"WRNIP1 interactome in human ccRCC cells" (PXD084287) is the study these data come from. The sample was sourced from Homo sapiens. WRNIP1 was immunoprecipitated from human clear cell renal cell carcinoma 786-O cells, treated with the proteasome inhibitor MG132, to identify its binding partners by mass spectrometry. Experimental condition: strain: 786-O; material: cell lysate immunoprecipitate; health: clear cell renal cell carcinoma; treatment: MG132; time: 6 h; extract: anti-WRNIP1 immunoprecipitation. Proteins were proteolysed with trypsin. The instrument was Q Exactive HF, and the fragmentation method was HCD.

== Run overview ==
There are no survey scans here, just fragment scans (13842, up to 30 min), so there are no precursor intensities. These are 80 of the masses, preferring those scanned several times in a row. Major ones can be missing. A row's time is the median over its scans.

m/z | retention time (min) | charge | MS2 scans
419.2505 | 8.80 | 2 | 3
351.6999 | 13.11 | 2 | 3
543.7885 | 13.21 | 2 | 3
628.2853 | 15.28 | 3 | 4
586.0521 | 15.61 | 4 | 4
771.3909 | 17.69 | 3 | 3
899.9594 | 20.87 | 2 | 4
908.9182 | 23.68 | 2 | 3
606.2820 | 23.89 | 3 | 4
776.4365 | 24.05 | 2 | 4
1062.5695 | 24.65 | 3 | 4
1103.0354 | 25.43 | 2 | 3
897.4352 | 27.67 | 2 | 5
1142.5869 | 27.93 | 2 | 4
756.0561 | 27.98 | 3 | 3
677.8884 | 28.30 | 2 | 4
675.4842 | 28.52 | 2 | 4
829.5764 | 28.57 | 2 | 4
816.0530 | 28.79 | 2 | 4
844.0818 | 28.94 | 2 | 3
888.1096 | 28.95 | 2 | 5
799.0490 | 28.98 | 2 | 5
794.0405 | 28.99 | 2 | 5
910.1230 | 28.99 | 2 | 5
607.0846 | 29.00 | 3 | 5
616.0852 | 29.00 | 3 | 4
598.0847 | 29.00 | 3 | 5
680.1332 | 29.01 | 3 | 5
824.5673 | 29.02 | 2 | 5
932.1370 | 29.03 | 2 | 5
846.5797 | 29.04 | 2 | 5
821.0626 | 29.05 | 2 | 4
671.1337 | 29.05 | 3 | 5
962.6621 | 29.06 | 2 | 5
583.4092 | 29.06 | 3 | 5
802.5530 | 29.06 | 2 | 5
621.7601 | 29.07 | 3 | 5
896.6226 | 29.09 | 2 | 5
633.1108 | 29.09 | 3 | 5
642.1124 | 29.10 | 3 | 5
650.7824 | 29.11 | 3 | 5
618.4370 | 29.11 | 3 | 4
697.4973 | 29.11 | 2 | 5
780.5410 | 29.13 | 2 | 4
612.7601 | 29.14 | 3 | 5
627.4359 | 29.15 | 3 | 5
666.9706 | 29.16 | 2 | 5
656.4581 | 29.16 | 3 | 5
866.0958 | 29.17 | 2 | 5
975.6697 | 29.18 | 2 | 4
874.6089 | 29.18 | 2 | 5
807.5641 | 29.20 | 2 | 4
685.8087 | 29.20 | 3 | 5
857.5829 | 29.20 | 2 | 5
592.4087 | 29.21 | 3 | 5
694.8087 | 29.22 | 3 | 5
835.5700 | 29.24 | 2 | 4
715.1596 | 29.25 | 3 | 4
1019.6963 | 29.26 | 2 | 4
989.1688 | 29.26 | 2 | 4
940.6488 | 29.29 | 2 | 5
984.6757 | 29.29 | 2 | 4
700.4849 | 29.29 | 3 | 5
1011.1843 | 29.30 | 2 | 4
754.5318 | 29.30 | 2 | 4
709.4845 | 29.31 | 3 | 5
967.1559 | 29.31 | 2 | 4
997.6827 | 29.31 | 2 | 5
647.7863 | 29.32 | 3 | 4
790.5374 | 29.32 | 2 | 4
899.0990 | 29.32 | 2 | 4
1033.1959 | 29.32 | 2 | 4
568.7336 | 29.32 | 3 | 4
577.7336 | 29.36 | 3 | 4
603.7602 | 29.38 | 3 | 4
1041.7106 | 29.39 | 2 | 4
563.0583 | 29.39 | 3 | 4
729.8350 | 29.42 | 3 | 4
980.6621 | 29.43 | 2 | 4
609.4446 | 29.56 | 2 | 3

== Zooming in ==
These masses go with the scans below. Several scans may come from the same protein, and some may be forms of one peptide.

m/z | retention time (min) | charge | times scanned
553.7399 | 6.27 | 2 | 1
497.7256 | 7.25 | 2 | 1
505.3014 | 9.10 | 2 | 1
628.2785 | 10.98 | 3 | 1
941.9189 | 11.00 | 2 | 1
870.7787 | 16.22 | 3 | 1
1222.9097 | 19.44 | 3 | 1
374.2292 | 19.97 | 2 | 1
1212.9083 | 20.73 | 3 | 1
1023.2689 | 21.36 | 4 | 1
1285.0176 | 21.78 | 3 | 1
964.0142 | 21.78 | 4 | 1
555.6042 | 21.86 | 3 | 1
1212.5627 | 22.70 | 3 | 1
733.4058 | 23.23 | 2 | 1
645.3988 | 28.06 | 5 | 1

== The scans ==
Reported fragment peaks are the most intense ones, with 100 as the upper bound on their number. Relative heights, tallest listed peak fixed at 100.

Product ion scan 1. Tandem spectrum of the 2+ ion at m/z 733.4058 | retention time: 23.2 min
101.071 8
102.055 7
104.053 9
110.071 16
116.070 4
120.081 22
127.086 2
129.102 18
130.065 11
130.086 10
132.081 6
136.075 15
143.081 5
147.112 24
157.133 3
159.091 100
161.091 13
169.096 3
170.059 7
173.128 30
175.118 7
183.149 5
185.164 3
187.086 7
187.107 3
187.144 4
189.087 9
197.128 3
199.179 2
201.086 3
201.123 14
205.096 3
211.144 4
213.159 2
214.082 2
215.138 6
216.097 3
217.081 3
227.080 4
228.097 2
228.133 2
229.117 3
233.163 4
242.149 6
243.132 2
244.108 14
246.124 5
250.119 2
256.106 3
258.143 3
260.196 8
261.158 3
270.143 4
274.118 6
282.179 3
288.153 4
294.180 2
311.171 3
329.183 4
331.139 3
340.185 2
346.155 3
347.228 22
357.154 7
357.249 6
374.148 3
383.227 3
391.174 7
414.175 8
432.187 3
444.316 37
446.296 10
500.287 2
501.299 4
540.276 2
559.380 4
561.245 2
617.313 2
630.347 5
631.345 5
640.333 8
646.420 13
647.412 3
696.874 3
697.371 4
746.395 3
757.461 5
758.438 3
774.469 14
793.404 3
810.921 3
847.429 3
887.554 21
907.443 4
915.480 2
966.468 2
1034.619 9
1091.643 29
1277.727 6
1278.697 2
Marked peaks:
y1 +K	147.11
y2 +I	260.20
y3 +S	347.23
y4 +V	446.30
y5 +L	559.38
y7 +QS	774.47
y8 +L	887.55
y9 +F	1034.62
y10 +G	1091.64
y11 +W	1277.73
b2 +TS	189.09
b4 +WG	432.19
y1-H2O	129.10
y1-NH3	130.09
b3-H2O	357.15
b4-H2O	414.18
b5-H2O	561.25
a2	161.09
int. VS-H2O	169.10
int. SL-CO	173.13
int. LV-CO	185.16
int. VS	187.11
int. SL	201.12
int. GF	205.10
int. LV	213.16
int. QS	216.10
int. FL-CO	233.16
int. LQ	242.15
int. WG	244.11
int. SW-CO	246.12
int. SW-H2O	256.11
int. FL	261.16
int. SW	274.12
int. LQS-H2O	311.17
int. LQS	329.18
int. SWG	331.14
int. WGF	391.17
imm. Q	101.07
imm. F	120.08
imm. W	159.09
ID: TSWGFLQSLVSIK
Probability: 99%
From: Zinc finger protein 281 (ZNF281, Q9Y2X9)

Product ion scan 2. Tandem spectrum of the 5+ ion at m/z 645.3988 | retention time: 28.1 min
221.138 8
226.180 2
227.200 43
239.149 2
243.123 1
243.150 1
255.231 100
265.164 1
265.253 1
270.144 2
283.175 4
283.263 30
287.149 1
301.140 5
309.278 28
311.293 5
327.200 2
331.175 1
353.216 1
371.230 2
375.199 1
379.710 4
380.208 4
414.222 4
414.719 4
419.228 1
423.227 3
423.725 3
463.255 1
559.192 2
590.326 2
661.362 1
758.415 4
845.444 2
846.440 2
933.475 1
Marked peaks: no ion series assigned
ID: no confident match

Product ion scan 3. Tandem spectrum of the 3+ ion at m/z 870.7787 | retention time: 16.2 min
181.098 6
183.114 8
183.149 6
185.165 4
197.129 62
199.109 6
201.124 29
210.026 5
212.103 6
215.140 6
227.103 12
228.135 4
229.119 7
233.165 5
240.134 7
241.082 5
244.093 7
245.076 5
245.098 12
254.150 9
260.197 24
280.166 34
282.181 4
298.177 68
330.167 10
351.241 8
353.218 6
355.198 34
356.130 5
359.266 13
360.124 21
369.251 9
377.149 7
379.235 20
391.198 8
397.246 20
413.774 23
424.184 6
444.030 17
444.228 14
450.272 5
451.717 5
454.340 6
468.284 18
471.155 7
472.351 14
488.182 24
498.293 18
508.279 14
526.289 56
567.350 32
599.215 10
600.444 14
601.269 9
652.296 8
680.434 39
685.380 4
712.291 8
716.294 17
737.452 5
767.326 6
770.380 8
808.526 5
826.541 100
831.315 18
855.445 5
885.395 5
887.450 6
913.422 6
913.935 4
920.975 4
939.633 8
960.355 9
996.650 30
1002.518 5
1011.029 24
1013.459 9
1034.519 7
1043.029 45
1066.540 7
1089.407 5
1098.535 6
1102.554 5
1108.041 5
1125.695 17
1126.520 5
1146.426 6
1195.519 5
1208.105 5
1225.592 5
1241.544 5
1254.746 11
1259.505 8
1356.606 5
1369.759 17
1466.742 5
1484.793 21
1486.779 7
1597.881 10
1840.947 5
Marked peaks:
y2 +IK	260.20
y3 +V	359.27
y4 +L	472.35
y5 +K	600.44
y7 +PE	826.54
y7^2+	413.77
y8 +L	939.63
y9 +G	996.65
y10 +E	1125.70
y11 +E	1254.75
y12 +D	1369.76
y12^2+	685.38
y13 +D	1484.79
y14 +L	1597.88
y16 +DQ	1840.95
y16^2+	920.98
y18^2+ +PM[+15.9949]	1043.03
b2 +PV	197.13
b3 +T	298.18
b4 +V	397.25
b5 +E	526.29
b7 +PM[+15.9949]	770.38
b8 +D	885.40
b9 +Q	1013.46
b12 +LDD	1356.61
b20^2+	1126.52
y4-H2O	454.34
y7-H2O	808.53
y18-CH4SO^2+	1011.03
y18-NH3^2+	1034.52
y19-H2O^2+	1098.54
b3-H2O	280.17
b4-H2O	379.24
b5-H2O	508.28
a4	369.25
a5	498.29
int. VT-H2O	183.11
int. EP-CO	199.11
int. VT	201.12
int. EP	227.10
int. VE	229.12
int. DQ	244.09
int. DE	245.08
int. PM[+15.9949]	245.10
int. TVE	330.17
int. PEK	355.20
int. PM[+15.9949]D	360.12
int. LPEK	468.28
int. PM[+15.9949]DQ	488.18
int. PEKLV	567.35
int. PM[+15.9949]DQL	601.27
int. PEKLVI	680.43
int. PM[+15.9949]DQLD	716.29
ID: PVTVEPM[+15.9949]DQLDDEEGLPEKLVIK
Probability: 99%
From: Non-POU domain-containing octamer-binding protein (NONO, Q15233)

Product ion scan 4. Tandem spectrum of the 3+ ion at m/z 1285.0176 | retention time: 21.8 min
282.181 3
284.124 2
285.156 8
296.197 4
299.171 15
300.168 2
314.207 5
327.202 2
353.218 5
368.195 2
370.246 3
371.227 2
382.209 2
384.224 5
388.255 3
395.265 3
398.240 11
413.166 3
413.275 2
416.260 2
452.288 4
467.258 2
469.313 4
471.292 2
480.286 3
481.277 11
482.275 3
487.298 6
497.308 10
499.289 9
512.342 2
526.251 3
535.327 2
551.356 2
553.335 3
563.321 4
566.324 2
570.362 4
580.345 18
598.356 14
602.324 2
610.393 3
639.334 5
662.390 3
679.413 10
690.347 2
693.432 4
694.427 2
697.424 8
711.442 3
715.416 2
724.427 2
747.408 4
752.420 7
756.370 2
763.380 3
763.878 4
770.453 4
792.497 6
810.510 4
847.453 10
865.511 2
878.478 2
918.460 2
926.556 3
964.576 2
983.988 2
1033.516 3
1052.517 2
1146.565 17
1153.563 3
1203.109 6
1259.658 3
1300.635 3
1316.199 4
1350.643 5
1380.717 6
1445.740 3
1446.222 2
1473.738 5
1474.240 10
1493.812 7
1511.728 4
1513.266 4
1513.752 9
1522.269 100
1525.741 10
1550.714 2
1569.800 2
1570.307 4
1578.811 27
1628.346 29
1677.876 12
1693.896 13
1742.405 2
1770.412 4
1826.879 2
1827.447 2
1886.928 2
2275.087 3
Marked peaks:
y7	770.45
y8 +R	926.56
y15	1493.81
y15^2+	747.41
y17 +AE	1693.90
y17^2+	847.45
y20^2+ +QED	1033.52
y22^2+ +PE	1146.57
y23^2+ +L	1203.11
y24^2+ +L	1259.66
y25^2+ +L	1316.20
y26^2+ +E	1380.72
y28^2+ +GE	1473.74
y29^2+ +P	1522.27
y30^2+ +L	1578.81
y31^2+ +V	1628.35
y32^2+ +V	1677.88
y34^2+ +GQ	1770.41
b3 +TVL	314.21
b4 +G	371.23
b5 +Q	499.29
b6 +V	598.36
b7 +V	697.42
b8 +L	810.51
b10 +PG	964.58
y22-NH3	2275.09
y29-H2O^2+	1513.27
y29-NH3^2+	1513.75
y30-H2O^2+	1569.80
y30-NH3^2+	1570.31
b3-H2O	296.20
b4-H2O	353.22
b5-H2O	481.28
b6-H2O	580.35
b7-H2O	679.41
b8-H2O	792.50
a5	471.29
a6	570.36
int. PGE	284.12
int. GQV	285.16
int. LGQ	299.17
int. QVV	327.20
int. PGGAV	382.21
int. GQVV	384.22
int. VLGQ	398.24
int. PGEE	413.17
int. VERP	482.28
int. PGEEL	526.25
int. PGEELL	639.33
y28^2+ isotope	1474.24
ID: TVLGQVVLPGEELLLPEQEDAEGPGGAVERPLSLNAR
Probability: 99%
From: Exosome complex component RRP40 (EXOSC3, Q9NQT5)

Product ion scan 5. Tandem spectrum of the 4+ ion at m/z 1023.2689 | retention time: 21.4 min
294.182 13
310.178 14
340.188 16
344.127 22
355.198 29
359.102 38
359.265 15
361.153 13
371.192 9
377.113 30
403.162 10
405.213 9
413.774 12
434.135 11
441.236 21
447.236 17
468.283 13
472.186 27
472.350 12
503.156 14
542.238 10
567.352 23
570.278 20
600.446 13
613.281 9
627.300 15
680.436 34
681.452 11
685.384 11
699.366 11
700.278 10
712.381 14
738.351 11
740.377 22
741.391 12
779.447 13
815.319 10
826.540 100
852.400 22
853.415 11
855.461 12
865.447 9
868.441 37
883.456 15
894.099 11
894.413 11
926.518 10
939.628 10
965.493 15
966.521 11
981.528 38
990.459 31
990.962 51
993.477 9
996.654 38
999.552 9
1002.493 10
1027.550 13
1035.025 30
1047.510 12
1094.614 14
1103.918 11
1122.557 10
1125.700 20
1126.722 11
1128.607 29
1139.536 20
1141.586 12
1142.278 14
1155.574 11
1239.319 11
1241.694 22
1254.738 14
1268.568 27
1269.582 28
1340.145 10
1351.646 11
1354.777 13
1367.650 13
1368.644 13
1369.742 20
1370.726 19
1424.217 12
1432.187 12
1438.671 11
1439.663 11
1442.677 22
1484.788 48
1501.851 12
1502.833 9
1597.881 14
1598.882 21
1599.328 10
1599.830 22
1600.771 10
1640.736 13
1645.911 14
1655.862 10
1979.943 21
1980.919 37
Against scan 3, the neutral mass is about 1479.73 Da heavier. Recurring here: scan 3's y8, y9, y10, y11, y12, y12^2+, y13 and y14.
Marked peaks:
y3 +VIK	359.27
y4 +L	472.35
y5 +K	600.45
y7 +PE	826.54
y7^2+	413.77
y8 +L	939.63
y9 +G	996.65
y10 +E	1125.70
y11 +E	1254.74
y12 +D	1369.74
y12^2+	685.38
y13 +D	1484.79
y14 +L	1597.88
y18^2+	1035.03
y23^3+	865.45
y29^3+	1103.92
b3 +C[+57.0215]SE	377.11
b4 +G	434.14
b8	894.41
b3-H2O	359.10
b5-H2O	503.16
b18-H2O^2+	1002.49
int. LPE	340.19
int. PMD	344.13
int. PEK	355.20
int. GSFL	405.21
int. LPEK	468.28
int. PMDQ	472.19
int. PEKLV	567.35
int. PEKLVI	680.44
y14 isotope	1598.88
ID: C[+57.0215]SEGSFLLTTFPRPVTVEPMDQLDDEEGLPEKLVIK
Probability: 99%
From: Non-POU domain-containing octamer-binding protein (NONO, Q15233)

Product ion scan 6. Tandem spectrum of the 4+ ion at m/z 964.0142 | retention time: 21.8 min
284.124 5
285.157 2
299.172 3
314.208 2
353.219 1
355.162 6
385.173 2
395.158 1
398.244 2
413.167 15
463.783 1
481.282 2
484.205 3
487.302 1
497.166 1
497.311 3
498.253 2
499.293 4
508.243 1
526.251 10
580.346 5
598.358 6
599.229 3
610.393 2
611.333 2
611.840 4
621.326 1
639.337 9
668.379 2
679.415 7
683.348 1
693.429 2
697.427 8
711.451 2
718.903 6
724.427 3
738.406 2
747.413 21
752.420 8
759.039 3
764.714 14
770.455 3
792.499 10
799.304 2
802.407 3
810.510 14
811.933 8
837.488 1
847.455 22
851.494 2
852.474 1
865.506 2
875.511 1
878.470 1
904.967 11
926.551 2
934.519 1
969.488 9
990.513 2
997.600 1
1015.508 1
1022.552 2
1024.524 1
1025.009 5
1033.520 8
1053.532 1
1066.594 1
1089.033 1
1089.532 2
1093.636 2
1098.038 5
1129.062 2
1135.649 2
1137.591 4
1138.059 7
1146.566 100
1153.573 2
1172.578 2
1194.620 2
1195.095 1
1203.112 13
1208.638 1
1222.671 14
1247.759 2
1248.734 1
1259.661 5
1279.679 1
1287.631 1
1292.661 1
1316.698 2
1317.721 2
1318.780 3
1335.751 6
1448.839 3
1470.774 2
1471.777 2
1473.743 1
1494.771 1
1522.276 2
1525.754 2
The same neutral mass as scan 4, at another charge and at about the same time. Shared peaks include scan 4's y15^2+, y17^2+, y20^2+, y22^2+, y23^2+, y24^2+, y28^2+ and y29^2+.
Marked peaks:
y7	770.46
y8 +R	926.55
y8^2+	463.78
y14^2+	718.90
y15^2+ +G	747.41
y16^2+ +E	811.93
y17^2+ +A	847.46
y18^2+ +D	904.97
y19^2+ +E	969.49
y20^2+ +Q	1033.52
y21^2+ +E	1098.04
y22^2+ +P	1146.57
y22^3+	764.71
y23^2+ +L	1203.11
y23^3+	802.41
y24^2+ +L	1259.66
y28^2+	1473.74
y29^2+ +P	1522.28
b3 +TVL	314.21
b5 +GQ	499.29
b6 +V	598.36
b7 +V	697.43
b8 +L	810.51
b11 +PGE	1093.64
b12 +E	1222.67
b13 +L	1335.75
b14 +L	1448.84
y15-H2O^2+	738.41
y20-H2O^2+	1024.52
y20-NH3^2+	1025.01
y21-H2O^2+	1089.03
y21-NH3^2+	1089.53
y22-NH3^2+	1138.06
b4-H2O	353.22
b5-H2O	481.28
b6-H2O	580.35
b7-H2O	679.42
b8-H2O	792.50
int. PGE	284.12
int. GQV	285.16
int. LGQ	299.17
int. PEQ	355.16
int. PGEE	413.17
int. PEQE	484.21
int. PGEEL	526.25
int. PEQED	599.23
int. PGEELL	639.34
ID: TVLGQVVLPGEELLLPEQEDAEGPGGAVERPLSLNAR
Probability: 99%
From: Exosome complex component RRP40 (EXOSC3, Q9NQT5)

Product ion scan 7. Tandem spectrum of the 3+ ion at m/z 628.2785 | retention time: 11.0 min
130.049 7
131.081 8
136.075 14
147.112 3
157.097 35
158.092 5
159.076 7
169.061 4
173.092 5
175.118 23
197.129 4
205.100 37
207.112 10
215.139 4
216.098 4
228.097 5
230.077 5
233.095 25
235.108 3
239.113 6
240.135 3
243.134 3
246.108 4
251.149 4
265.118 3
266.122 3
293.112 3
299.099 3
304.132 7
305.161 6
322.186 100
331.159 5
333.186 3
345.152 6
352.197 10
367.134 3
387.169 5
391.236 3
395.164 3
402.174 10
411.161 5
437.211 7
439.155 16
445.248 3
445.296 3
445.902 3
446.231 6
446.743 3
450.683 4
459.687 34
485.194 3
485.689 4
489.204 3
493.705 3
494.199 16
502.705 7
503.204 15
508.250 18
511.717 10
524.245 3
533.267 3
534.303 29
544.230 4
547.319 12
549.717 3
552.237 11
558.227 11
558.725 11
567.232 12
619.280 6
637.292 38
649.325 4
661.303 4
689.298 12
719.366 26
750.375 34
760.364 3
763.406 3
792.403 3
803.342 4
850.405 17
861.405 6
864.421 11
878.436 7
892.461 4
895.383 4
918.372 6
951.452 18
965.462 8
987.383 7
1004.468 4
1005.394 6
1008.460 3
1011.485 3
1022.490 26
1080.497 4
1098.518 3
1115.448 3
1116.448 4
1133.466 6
Marked peaks:
y1 +R	175.12
y2 +F	322.19
y3 +D	437.21
y4 +A	508.25
y5 +E	637.29
y6 +I	750.38
y7 +Q	878.44
y8 +S	965.46
y9 +D	1080.50
b1 +[+42.0106]-S	130.05
b4 +GDH	439.16
b5 +L	552.24
b6 +H	689.30
b6^2+	345.15
b7 +N	803.34
b7^2+	402.17
b8 +D	918.37
b8^2+	459.69
b9 +S	1005.39
b9^2+	503.20
b10 +Q	1133.47
b10^2+	567.23
y1-NH3	158.09
y2-NH3	305.16
y5-H2O	619.28
y7-NH3	861.41
b2-H2O	169.06
b8-H2O^2+	450.68
b9-H2O	987.38
b9-H2O^2+	494.20
b10-H2O	1115.45
b10-H2O^2+	558.23
b10-NH3^2+	558.73
a2	159.08
a4	411.16
a5	524.25
a6	661.30
int. IE-CO	215.14
int. SQ	216.10
int. ND	230.08
int. IE	243.13
int. HL	251.15
int. HND	367.13
b10-H2O isotope	1116.45
ID: [+42.0106]-SGDHLHNDSQIEADFR
Probability: 90%
From: DNA topoisomerase 1 (TOP1, P11387)

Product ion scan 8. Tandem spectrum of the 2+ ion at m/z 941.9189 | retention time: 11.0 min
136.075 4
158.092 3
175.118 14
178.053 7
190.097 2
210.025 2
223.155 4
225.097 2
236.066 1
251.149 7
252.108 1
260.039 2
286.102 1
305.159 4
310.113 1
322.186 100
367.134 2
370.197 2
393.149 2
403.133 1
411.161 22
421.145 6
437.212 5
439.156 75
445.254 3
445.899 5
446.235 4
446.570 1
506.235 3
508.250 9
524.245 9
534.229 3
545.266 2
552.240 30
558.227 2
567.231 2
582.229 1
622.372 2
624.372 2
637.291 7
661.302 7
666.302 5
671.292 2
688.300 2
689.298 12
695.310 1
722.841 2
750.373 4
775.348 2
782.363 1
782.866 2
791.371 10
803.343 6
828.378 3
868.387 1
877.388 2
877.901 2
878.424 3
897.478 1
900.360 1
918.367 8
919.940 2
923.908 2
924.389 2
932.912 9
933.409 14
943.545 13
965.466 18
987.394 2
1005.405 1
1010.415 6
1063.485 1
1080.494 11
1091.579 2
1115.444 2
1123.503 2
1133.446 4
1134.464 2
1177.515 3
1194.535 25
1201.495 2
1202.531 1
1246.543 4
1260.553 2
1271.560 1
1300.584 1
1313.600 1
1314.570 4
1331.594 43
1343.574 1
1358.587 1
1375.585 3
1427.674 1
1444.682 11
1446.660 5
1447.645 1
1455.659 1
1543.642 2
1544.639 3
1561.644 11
The same neutral mass as scan 7, in a different charge state and at about the same time. Recurring here: scan 7's y1, y2, y3, y4, y5, y6, y8 and y9.
Marked peaks:
y1 +R	175.12
y2 +F	322.19
y3 +D	437.21
y4 +A	508.25
y5 +E	637.29
y6 +I	750.37
y8 +SQ	965.47
y9 +D	1080.49
y10 +N	1194.54
y11 +H	1331.59
y11^2+	666.30
y12 +L	1444.68
y12^2+	722.84
y13^2+ +H	791.37
y15^2+ +GD	877.39
b4	439.16
b5 +L	552.24
b6 +H	689.30
b7 +N	803.34
b8 +D	918.37
b9 +S	1005.41
b10^2+ +Q	567.23
b11 +I	1246.54
b12 +E	1375.59
b12^2+	688.30
b14 +AD	1561.64
y1-NH3	158.09
y2-NH3	305.16
y10-NH3	1177.52
y11-NH3	1314.57
y13-H2O^2+	782.36
y13-NH3^2+	782.87
y15-H2O^2+	868.39
b4-H2O	421.15
b5-H2O	534.23
b6-H2O	671.29
b8-H2O	900.36
b9-H2O	987.39
b10-H2O	1115.44
b10-H2O^2+	558.23
b14-H2O	1543.64
a4	411.16
a5	524.25
a6	661.30
a7	775.35
precursor-H2O^2+	932.91
precursor-NH3^2+	933.41
int. HL-CO	223.16
int. HL	251.15
int. HN	252.11
int. GDH	310.11
int. HND	367.13
b14-H2O isotope	1544.64
ID: [+42.0106]-SGDHLHNDSQIEADFR
Probability: 99%
From: DNA topoisomerase 1 (TOP1, P11387)

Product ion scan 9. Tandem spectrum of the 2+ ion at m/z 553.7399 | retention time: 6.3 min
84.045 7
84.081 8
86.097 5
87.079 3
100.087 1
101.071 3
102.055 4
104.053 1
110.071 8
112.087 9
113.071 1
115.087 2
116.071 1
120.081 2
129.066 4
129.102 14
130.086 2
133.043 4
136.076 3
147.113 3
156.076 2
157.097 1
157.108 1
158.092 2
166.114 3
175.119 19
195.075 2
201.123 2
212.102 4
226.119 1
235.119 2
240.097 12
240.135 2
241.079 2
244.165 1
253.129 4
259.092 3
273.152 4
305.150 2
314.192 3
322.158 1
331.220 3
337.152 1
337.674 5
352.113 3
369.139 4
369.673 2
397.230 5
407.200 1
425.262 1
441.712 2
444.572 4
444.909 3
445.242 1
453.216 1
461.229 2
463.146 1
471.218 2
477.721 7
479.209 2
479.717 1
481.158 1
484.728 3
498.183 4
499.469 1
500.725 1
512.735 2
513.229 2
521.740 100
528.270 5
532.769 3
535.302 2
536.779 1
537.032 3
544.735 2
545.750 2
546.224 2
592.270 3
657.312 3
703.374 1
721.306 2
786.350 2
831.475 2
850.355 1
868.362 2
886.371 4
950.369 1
Marked peaks:
y1 +R	175.12
y2 +R	331.22
y4^2+ +MM[+15.9949]	305.15
y5^2+ +E	369.67
b2 +[-17.0265]-QQ	240.10
b3 +E	369.14
b4 +E	498.18
y1-H2O	157.11
y1-NH3	158.09
y2-NH3	314.19
y3-NH3	461.23
y4-NH3	592.27
y4-CH4SO^2+	273.15
y5-NH3	721.31
y5-CH4SO^2+	337.67
y6-NH3	850.36
b3-NH3	352.11
b4-NH3	481.16
b7-CH4SO	868.36
a1	84.05
a2	212.10
precursor-CH4SO^2+	521.74
precursor-H2O^2+	544.74
imm. Q	101.07
imm. E	102.06
imm. M	104.05
imm. R-NH3	112.09
ID: [-17.0265]-QQEEMM[+15.9949]RR
Probability: 70%
Competing matches: [-17.0265]-QQEEM[+15.9949]MRR (25%)
From: Non-POU domain-containing octamer-binding protein (NONO, Q15233)

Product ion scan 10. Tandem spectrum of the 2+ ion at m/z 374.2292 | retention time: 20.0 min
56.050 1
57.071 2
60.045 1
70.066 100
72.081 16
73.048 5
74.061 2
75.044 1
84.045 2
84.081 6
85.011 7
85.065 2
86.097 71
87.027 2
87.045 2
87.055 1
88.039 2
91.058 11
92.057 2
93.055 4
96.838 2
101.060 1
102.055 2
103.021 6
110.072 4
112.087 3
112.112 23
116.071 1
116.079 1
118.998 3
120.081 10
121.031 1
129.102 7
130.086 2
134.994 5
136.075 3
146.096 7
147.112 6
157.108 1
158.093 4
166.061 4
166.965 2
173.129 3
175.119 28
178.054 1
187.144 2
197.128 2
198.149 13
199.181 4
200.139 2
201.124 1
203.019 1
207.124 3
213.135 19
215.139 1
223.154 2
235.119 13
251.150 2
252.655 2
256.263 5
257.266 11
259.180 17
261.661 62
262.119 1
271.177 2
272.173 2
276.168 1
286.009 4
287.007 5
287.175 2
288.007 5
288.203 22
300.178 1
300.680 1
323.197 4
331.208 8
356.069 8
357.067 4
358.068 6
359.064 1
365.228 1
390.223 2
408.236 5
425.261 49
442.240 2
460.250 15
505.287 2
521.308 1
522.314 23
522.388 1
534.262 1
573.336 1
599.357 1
Marked peaks: no ion series assigned
ID: no confident match

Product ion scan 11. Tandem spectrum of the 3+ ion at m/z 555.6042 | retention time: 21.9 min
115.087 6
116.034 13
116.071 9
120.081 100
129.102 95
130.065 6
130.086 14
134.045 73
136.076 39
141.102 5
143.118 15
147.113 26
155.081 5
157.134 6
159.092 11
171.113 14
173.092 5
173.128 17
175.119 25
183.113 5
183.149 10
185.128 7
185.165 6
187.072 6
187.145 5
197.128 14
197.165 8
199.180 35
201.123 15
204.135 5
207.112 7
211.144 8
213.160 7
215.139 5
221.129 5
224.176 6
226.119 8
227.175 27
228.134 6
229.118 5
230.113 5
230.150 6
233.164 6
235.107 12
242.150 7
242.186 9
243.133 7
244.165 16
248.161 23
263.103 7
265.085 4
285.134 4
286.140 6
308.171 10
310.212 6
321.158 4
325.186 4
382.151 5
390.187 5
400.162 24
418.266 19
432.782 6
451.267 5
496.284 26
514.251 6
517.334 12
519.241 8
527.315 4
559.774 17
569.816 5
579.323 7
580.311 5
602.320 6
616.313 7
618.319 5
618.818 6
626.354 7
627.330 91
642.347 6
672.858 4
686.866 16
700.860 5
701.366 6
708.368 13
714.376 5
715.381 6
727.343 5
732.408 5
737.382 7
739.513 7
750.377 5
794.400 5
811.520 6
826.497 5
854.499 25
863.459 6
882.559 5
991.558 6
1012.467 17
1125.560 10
Marked peaks:
y1 +D	134.05
y2 +M	265.09
b2 +KL	242.19
b5 +GID	527.32
b6 +D	642.35
b8 +LV	854.50
b9 +H	991.56
b9^2+	496.28
b10^2+ +F	569.82
b11^2+ +D	627.33
b12^2+ +F	700.86
y1-H2O	116.03
b2-H2O	224.18
b3-H2O^2+	141.10
b11-H2O^2+	618.32
b11-NH3^2+	618.82
a8	826.50
int. GID	286.14
int. HFD	400.16
imm. F	120.08
b12^2+ isotope	701.37
ID: KLGIDDLVHFDFMD
Probability: 99%
From: ATP-dependent RNA helicase DHX15 (DHX15, O43143)

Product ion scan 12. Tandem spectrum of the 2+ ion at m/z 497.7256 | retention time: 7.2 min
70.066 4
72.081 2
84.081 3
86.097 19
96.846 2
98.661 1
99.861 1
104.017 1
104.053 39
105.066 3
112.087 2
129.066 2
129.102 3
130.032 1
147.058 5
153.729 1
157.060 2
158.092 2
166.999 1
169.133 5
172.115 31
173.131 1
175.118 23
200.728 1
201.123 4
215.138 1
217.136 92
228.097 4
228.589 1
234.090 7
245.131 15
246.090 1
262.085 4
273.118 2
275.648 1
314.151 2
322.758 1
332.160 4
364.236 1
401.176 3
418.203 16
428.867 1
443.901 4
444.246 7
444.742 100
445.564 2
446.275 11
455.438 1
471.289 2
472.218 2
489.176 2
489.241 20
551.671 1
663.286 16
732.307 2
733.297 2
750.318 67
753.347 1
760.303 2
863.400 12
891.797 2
Marked peaks:
y1 +R	175.12
y5	663.29
y6 +S	750.32
y7 +I	863.40
b2 +MI	245.13
b3 +S	332.16
y1-NH3	158.09
y6-H2O	732.31
y6-NH3	733.30
b3-H2O	314.15
a2	217.14
int. IS	201.12
int. C[+57.0215]AEQ	489.18
imm. L/I	86.10
imm. M	104.05
imm. R-NH3	112.09
ID: MISC[+57.0215]AEQR
Probability: 98%
From: Coiled-coil domain-containing protein 9B (CCDC9B, Q6ZUT6)

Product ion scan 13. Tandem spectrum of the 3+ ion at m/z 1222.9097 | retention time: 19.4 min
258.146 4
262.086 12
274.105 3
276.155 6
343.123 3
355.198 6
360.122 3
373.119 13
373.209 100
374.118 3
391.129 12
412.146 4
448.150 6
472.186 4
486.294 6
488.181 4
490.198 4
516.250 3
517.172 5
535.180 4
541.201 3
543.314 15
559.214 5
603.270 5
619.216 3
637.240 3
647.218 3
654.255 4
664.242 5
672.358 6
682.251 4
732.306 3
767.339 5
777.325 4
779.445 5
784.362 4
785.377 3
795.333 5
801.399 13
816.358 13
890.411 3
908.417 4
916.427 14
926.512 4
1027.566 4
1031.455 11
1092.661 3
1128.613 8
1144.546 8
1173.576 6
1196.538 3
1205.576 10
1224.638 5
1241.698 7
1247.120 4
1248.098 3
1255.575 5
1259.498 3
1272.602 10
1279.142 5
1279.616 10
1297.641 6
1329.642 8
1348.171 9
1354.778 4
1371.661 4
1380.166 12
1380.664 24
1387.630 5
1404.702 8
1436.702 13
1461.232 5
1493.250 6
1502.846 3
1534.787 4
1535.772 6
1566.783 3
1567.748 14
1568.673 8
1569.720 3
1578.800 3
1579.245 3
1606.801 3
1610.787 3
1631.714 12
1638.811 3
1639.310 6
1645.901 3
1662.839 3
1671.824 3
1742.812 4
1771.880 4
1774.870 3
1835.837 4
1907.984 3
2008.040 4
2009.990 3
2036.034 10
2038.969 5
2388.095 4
Marked peaks:
y2 +EK	276.16
y3 +P	373.21
y4 +L	486.29
y5 +G	543.31
y6 +E	672.36
y7 +E	801.40
y8 +D	916.43
y9 +D	1031.46
y10 +L	1144.55
y11 +Q	1272.60
y12 +D	1387.63
y14 +PM[+15.9949]	1631.71
y14^2+	816.36
y21^2+	1205.58
y23^2+ +TF	1329.64
y24^2+ +T	1380.17
y25^2+ +L	1436.70
y26^2+ +L	1493.25
y27^2+ +F	1566.78
y29^2+ +GS	1638.81
b2 +C[+71.0371]S	262.09
b3 +E	391.13
b4 +G	448.15
b5 +S	535.18
b6 +F	682.25
b7 +L	795.33
b8 +L	908.42
b18	2036.03
y2-H2O	258.15
y3-H2O	355.20
y11-NH3	1255.58
y14-CH4SO^2+	784.36
y21-CH4SO^2+	1173.58
y23-CH4SO^2+	1297.64
y24-NH3^2+	1371.66
y25-CH4SO^2+	1404.70
y27-CH4SO^2+	1534.79
y29-CH4SO^2+	1606.80
b3-H2O	373.12
b5-H2O	517.17
b6-H2O	664.24
b7-H2O	777.33
b8-H2O	890.41
a6	654.26
a7	767.34
int. SEG	274.11
int. PM[+15.9949]D	360.12
int. DEE	374.12
int. PM[+15.9949]DQ	488.18
y24^2+ isotope	1380.66
y29^2+ isotope	1639.31
ID: C[+71.0371]SEGSFLLTTFPRPVTVEPM[+15.9949]DQLDDEEGLPEK
Probability: 70%
From: Non-POU domain-containing octamer-binding protein (NONO, Q15233), if the peptide is right

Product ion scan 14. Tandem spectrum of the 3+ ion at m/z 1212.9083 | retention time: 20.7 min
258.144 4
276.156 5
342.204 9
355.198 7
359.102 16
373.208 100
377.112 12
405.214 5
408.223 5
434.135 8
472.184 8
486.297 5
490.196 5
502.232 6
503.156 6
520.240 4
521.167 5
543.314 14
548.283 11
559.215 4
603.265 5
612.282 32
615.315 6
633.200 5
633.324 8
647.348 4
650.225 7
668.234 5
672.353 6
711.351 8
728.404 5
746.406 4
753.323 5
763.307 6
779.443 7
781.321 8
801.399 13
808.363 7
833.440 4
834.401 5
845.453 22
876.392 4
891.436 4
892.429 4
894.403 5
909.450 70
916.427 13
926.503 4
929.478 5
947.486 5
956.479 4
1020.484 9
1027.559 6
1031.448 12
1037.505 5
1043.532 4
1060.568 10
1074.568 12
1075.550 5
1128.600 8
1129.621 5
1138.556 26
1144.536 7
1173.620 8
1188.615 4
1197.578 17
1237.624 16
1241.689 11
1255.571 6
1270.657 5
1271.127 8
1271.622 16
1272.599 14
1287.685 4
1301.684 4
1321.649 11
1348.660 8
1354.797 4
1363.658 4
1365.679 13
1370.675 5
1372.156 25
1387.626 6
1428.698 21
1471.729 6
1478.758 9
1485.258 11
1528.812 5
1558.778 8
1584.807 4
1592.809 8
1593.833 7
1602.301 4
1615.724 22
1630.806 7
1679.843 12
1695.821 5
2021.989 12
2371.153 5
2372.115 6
Compared with scan 5, this peptide measures about 453.34 Da lighter. Shared peaks include that scan's b3, b4 and b8. Shifted by that mass: that scan's y8 to 486.30 (y4 here), y9 to 543.31 (y5 here), y10 to 672.35 (y6 here), y11 to 801.40 (y7 here), y13 to 1031.45 (y9 here).
Marked peaks:
y2 +EK	276.16
y3 +P	373.21
y4 +L	486.30
y5 +G	543.31
y6 +E	672.35
y7 +E	801.40
y8 +D	916.43
y9 +D	1031.45
y10 +L	1144.54
y11 +Q	1272.60
y12 +D	1387.63
y14 +PM	1615.72
y14^2+	808.36
y21^2+	1197.58
y22^2+ +F	1271.13
y23^2+ +T	1321.65
y24^2+ +T	1372.16
y25^2+ +L	1428.70
y26^2+ +L	1485.26
y27^2+ +F	1558.78
y28^2+ +S	1602.30
y29^2+ +G	1630.81
b3 +C[+57.0215]SE	377.11
b4 +G	434.14
b5 +S	521.17
b6 +F	668.23
b7 +L	781.32
b8 +L	894.40
b18	2021.99
y2-H2O	258.14
y3-H2O	355.20
y11-NH3	1255.57
y24-NH3^2+	1363.66
b3-H2O	359.10
b5-H2O	503.16
b6-H2O	650.23
b7-H2O	763.31
b8-H2O	876.39
a7	753.32
int. GSFL	405.21
int. PMDQ	472.18
y22^2+ isotope	1271.62
ID: C[+57.0215]SEGSFLLTTFPRPVTVEPMDQLDDEEGLPEK
Probability: 99%
From: Non-POU domain-containing octamer-binding protein (NONO, Q15233)
Likely co-fragmented peptide: LLDFGSLSNLQVTQPTVGM[+15.9949]NFK, 2+, precursor 1213.13. Ions: b3 342.20, y3 408.22, y5 612.28, b6 633.32, y6 711.35, b7 746.41, b8 833.44, y8 909.45, b9 947.49, y9 1037.51, b10 1060.57, y10 1138.56, y11 1237.62, y12 1365.68, y13 1478.76, y14 1592.81, y15 1679.84

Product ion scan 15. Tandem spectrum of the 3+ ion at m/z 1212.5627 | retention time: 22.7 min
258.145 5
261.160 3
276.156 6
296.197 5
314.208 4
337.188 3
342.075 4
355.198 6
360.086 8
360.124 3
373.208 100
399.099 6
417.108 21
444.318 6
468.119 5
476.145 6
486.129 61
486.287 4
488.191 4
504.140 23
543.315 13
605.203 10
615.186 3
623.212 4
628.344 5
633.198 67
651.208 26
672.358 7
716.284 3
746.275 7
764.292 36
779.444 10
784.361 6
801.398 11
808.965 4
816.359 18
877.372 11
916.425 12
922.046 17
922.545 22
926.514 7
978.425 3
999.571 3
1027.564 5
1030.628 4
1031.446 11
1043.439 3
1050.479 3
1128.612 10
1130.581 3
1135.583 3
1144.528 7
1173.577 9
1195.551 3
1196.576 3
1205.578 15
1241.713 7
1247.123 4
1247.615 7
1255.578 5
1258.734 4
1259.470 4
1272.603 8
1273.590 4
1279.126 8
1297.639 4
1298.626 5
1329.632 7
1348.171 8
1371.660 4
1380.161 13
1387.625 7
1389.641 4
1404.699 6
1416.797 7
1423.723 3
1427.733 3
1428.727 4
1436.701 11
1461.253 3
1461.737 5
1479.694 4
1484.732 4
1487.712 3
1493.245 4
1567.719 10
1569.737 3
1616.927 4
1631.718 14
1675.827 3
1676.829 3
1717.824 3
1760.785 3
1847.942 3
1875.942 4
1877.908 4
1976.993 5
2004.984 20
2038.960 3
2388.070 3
Relative to scan 14, this peptide measures about 1.04 Da lighter. Recurring here: scan 14's y5, y6, y7, y8, y9, y10, y11 and y12.
Marked peaks:
y2 +EK	276.16
y3 +P	373.21
y4 +L	486.29
y5 +G	543.32
y6 +E	672.36
y7 +E	801.40
y8 +D	916.43
y9 +D	1031.45
y10 +L	1144.53
y11 +Q	1272.60
y12 +D	1387.63
y14 +PM[+15.9949]	1631.72
y14^2+	816.36
y21^2+	1205.58
y22^2+ +F	1279.13
y23^2+ +T	1329.63
y24^2+ +T	1380.16
y25^2+ +L	1436.70
y26^2+ +L	1493.25
b3 +C[+39.9949]SE	360.09
b4 +G	417.11
b5 +S	504.14
b6 +F	651.21
b7 +L	764.29
b8 +L	877.37
b9 +T	978.43
b13	1479.69
b15 +PV	1675.83
b17 +TV	1875.94
b18 +E	2004.98
y2-H2O	258.15
y3-H2O	355.20
y11-NH3	1255.58
y14-CH4SO	1567.72
y14-CH4SO^2+	784.36
y21-CH4SO^2+	1173.58
y21-H2O^2+	1196.58
y23-CH4SO^2+	1297.64
y24-NH3^2+	1371.66
y25-CH4SO^2+	1404.70
y26-CH4SO^2+	1461.25
y26-NH3^2+	1484.73
b3-H2O	342.08
b4-H2O	399.10
b5-H2O	486.13
b6-H2O	633.20
b7-H2O	746.28
a5	476.15
a6	623.21
a17	1847.94
a18	1976.99
int. FL	261.16
int. PM[+15.9949]D	360.12
b15 isotope	1676.83
ID: C[+39.9949]SEGSFLLTTFPRPVTVEPM[+15.9949]DQLDDEEGLPEK
Probability: 70%
From: Non-POU domain-containing octamer-binding protein (NONO, Q15233), if the peptide is right

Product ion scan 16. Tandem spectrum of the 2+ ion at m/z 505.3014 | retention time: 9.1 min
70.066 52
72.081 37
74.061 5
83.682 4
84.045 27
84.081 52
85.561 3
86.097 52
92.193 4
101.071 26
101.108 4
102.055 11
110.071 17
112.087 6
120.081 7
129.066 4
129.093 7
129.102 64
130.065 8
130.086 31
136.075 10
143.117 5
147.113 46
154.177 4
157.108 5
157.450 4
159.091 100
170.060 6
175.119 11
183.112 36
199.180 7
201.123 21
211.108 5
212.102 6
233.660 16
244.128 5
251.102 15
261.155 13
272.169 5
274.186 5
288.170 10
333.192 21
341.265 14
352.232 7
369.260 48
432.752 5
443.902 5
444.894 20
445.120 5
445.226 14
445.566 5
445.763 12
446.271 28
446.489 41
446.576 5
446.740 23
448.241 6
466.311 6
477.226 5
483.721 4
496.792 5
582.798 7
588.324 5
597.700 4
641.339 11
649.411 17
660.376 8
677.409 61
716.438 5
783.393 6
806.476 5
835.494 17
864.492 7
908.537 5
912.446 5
Marked peaks:
y1 +K	147.11
y2 +W	333.19
y5 +PPN	641.34
b3 +RVL	369.26
b4 +P	466.31
b4^2+	233.66
b6 +PN	677.41
y1-H2O	129.10
y1-NH3	130.09
b3-NH3	352.23
b6-NH3	660.38
a3	341.27
a6	649.41
precursor-NH3^2+	496.79
int. PN	212.10
imm. P	70.07
imm. V	72.08
imm. K-NH3	84.08
imm. L/I	86.10
imm. K	101.11
imm. R-NH3	112.09
imm. W	159.09
ID: RVLPPNWK
Probability: 95%
From: Small ribosomal subunit protein uS15 (RPS13, P62277)

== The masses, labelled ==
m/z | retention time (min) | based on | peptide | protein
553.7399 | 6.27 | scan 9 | [-17.0265]-QQEEMM[+15.9949]RR (site uncertain) | NONO
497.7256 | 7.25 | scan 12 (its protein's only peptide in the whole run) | MISC[+57.0215]AEQR | CCDC9B (rests on one peptide)
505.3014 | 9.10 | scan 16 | RVLPPNWK | RPS13
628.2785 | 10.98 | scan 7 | [+42.0106]-SGDHLHNDSQIEADFR | TOP1
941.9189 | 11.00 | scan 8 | [+42.0106]-SGDHLHNDSQIEADFR | TOP1
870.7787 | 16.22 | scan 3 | PVTVEPM[+15.9949]DQLDDEEGLPEKLVIK | NONO
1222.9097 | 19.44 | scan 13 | C[+71.0371]SEGSFLLTTFPRPVTVEPM[+15.9949]DQLDDEEGLPEK (uncertain) | NONO, if the peptide is right
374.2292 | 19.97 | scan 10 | unlabelled | -
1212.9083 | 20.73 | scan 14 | C[+57.0215]SEGSFLLTTFPRPVTVEPMDQLDDEEGLPEK | NONO
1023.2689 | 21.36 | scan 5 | C[+57.0215]SEGSFLLTTFPRPVTVEPMDQLDDEEGLPEKLVIK | NONO
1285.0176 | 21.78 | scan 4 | TVLGQVVLPGEELLLPEQEDAEGPGGAVERPLSLNAR | EXOSC3
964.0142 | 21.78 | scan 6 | TVLGQVVLPGEELLLPEQEDAEGPGGAVERPLSLNAR | EXOSC3
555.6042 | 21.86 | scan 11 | KLGIDDLVHFDFMD | DHX15
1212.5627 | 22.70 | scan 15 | C[+39.9949]SEGSFLLTTFPRPVTVEPM[+15.9949]DQLDDEEGLPEK (uncertain) | NONO, if the peptide is right
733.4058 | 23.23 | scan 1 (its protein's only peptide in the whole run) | TSWGFLQSLVSIK | ZNF281 (rests on one peptide)
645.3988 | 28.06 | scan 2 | unlabelled | -

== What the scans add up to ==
- Scans 3, 5, 9 and 14: 4 peptides of Non-POU domain-containing octamer-binding protein (NONO, Q15233). These scans cover residues 208-243 and 358-365 of its 471 residues. Scans 13 and 15 may belong here too.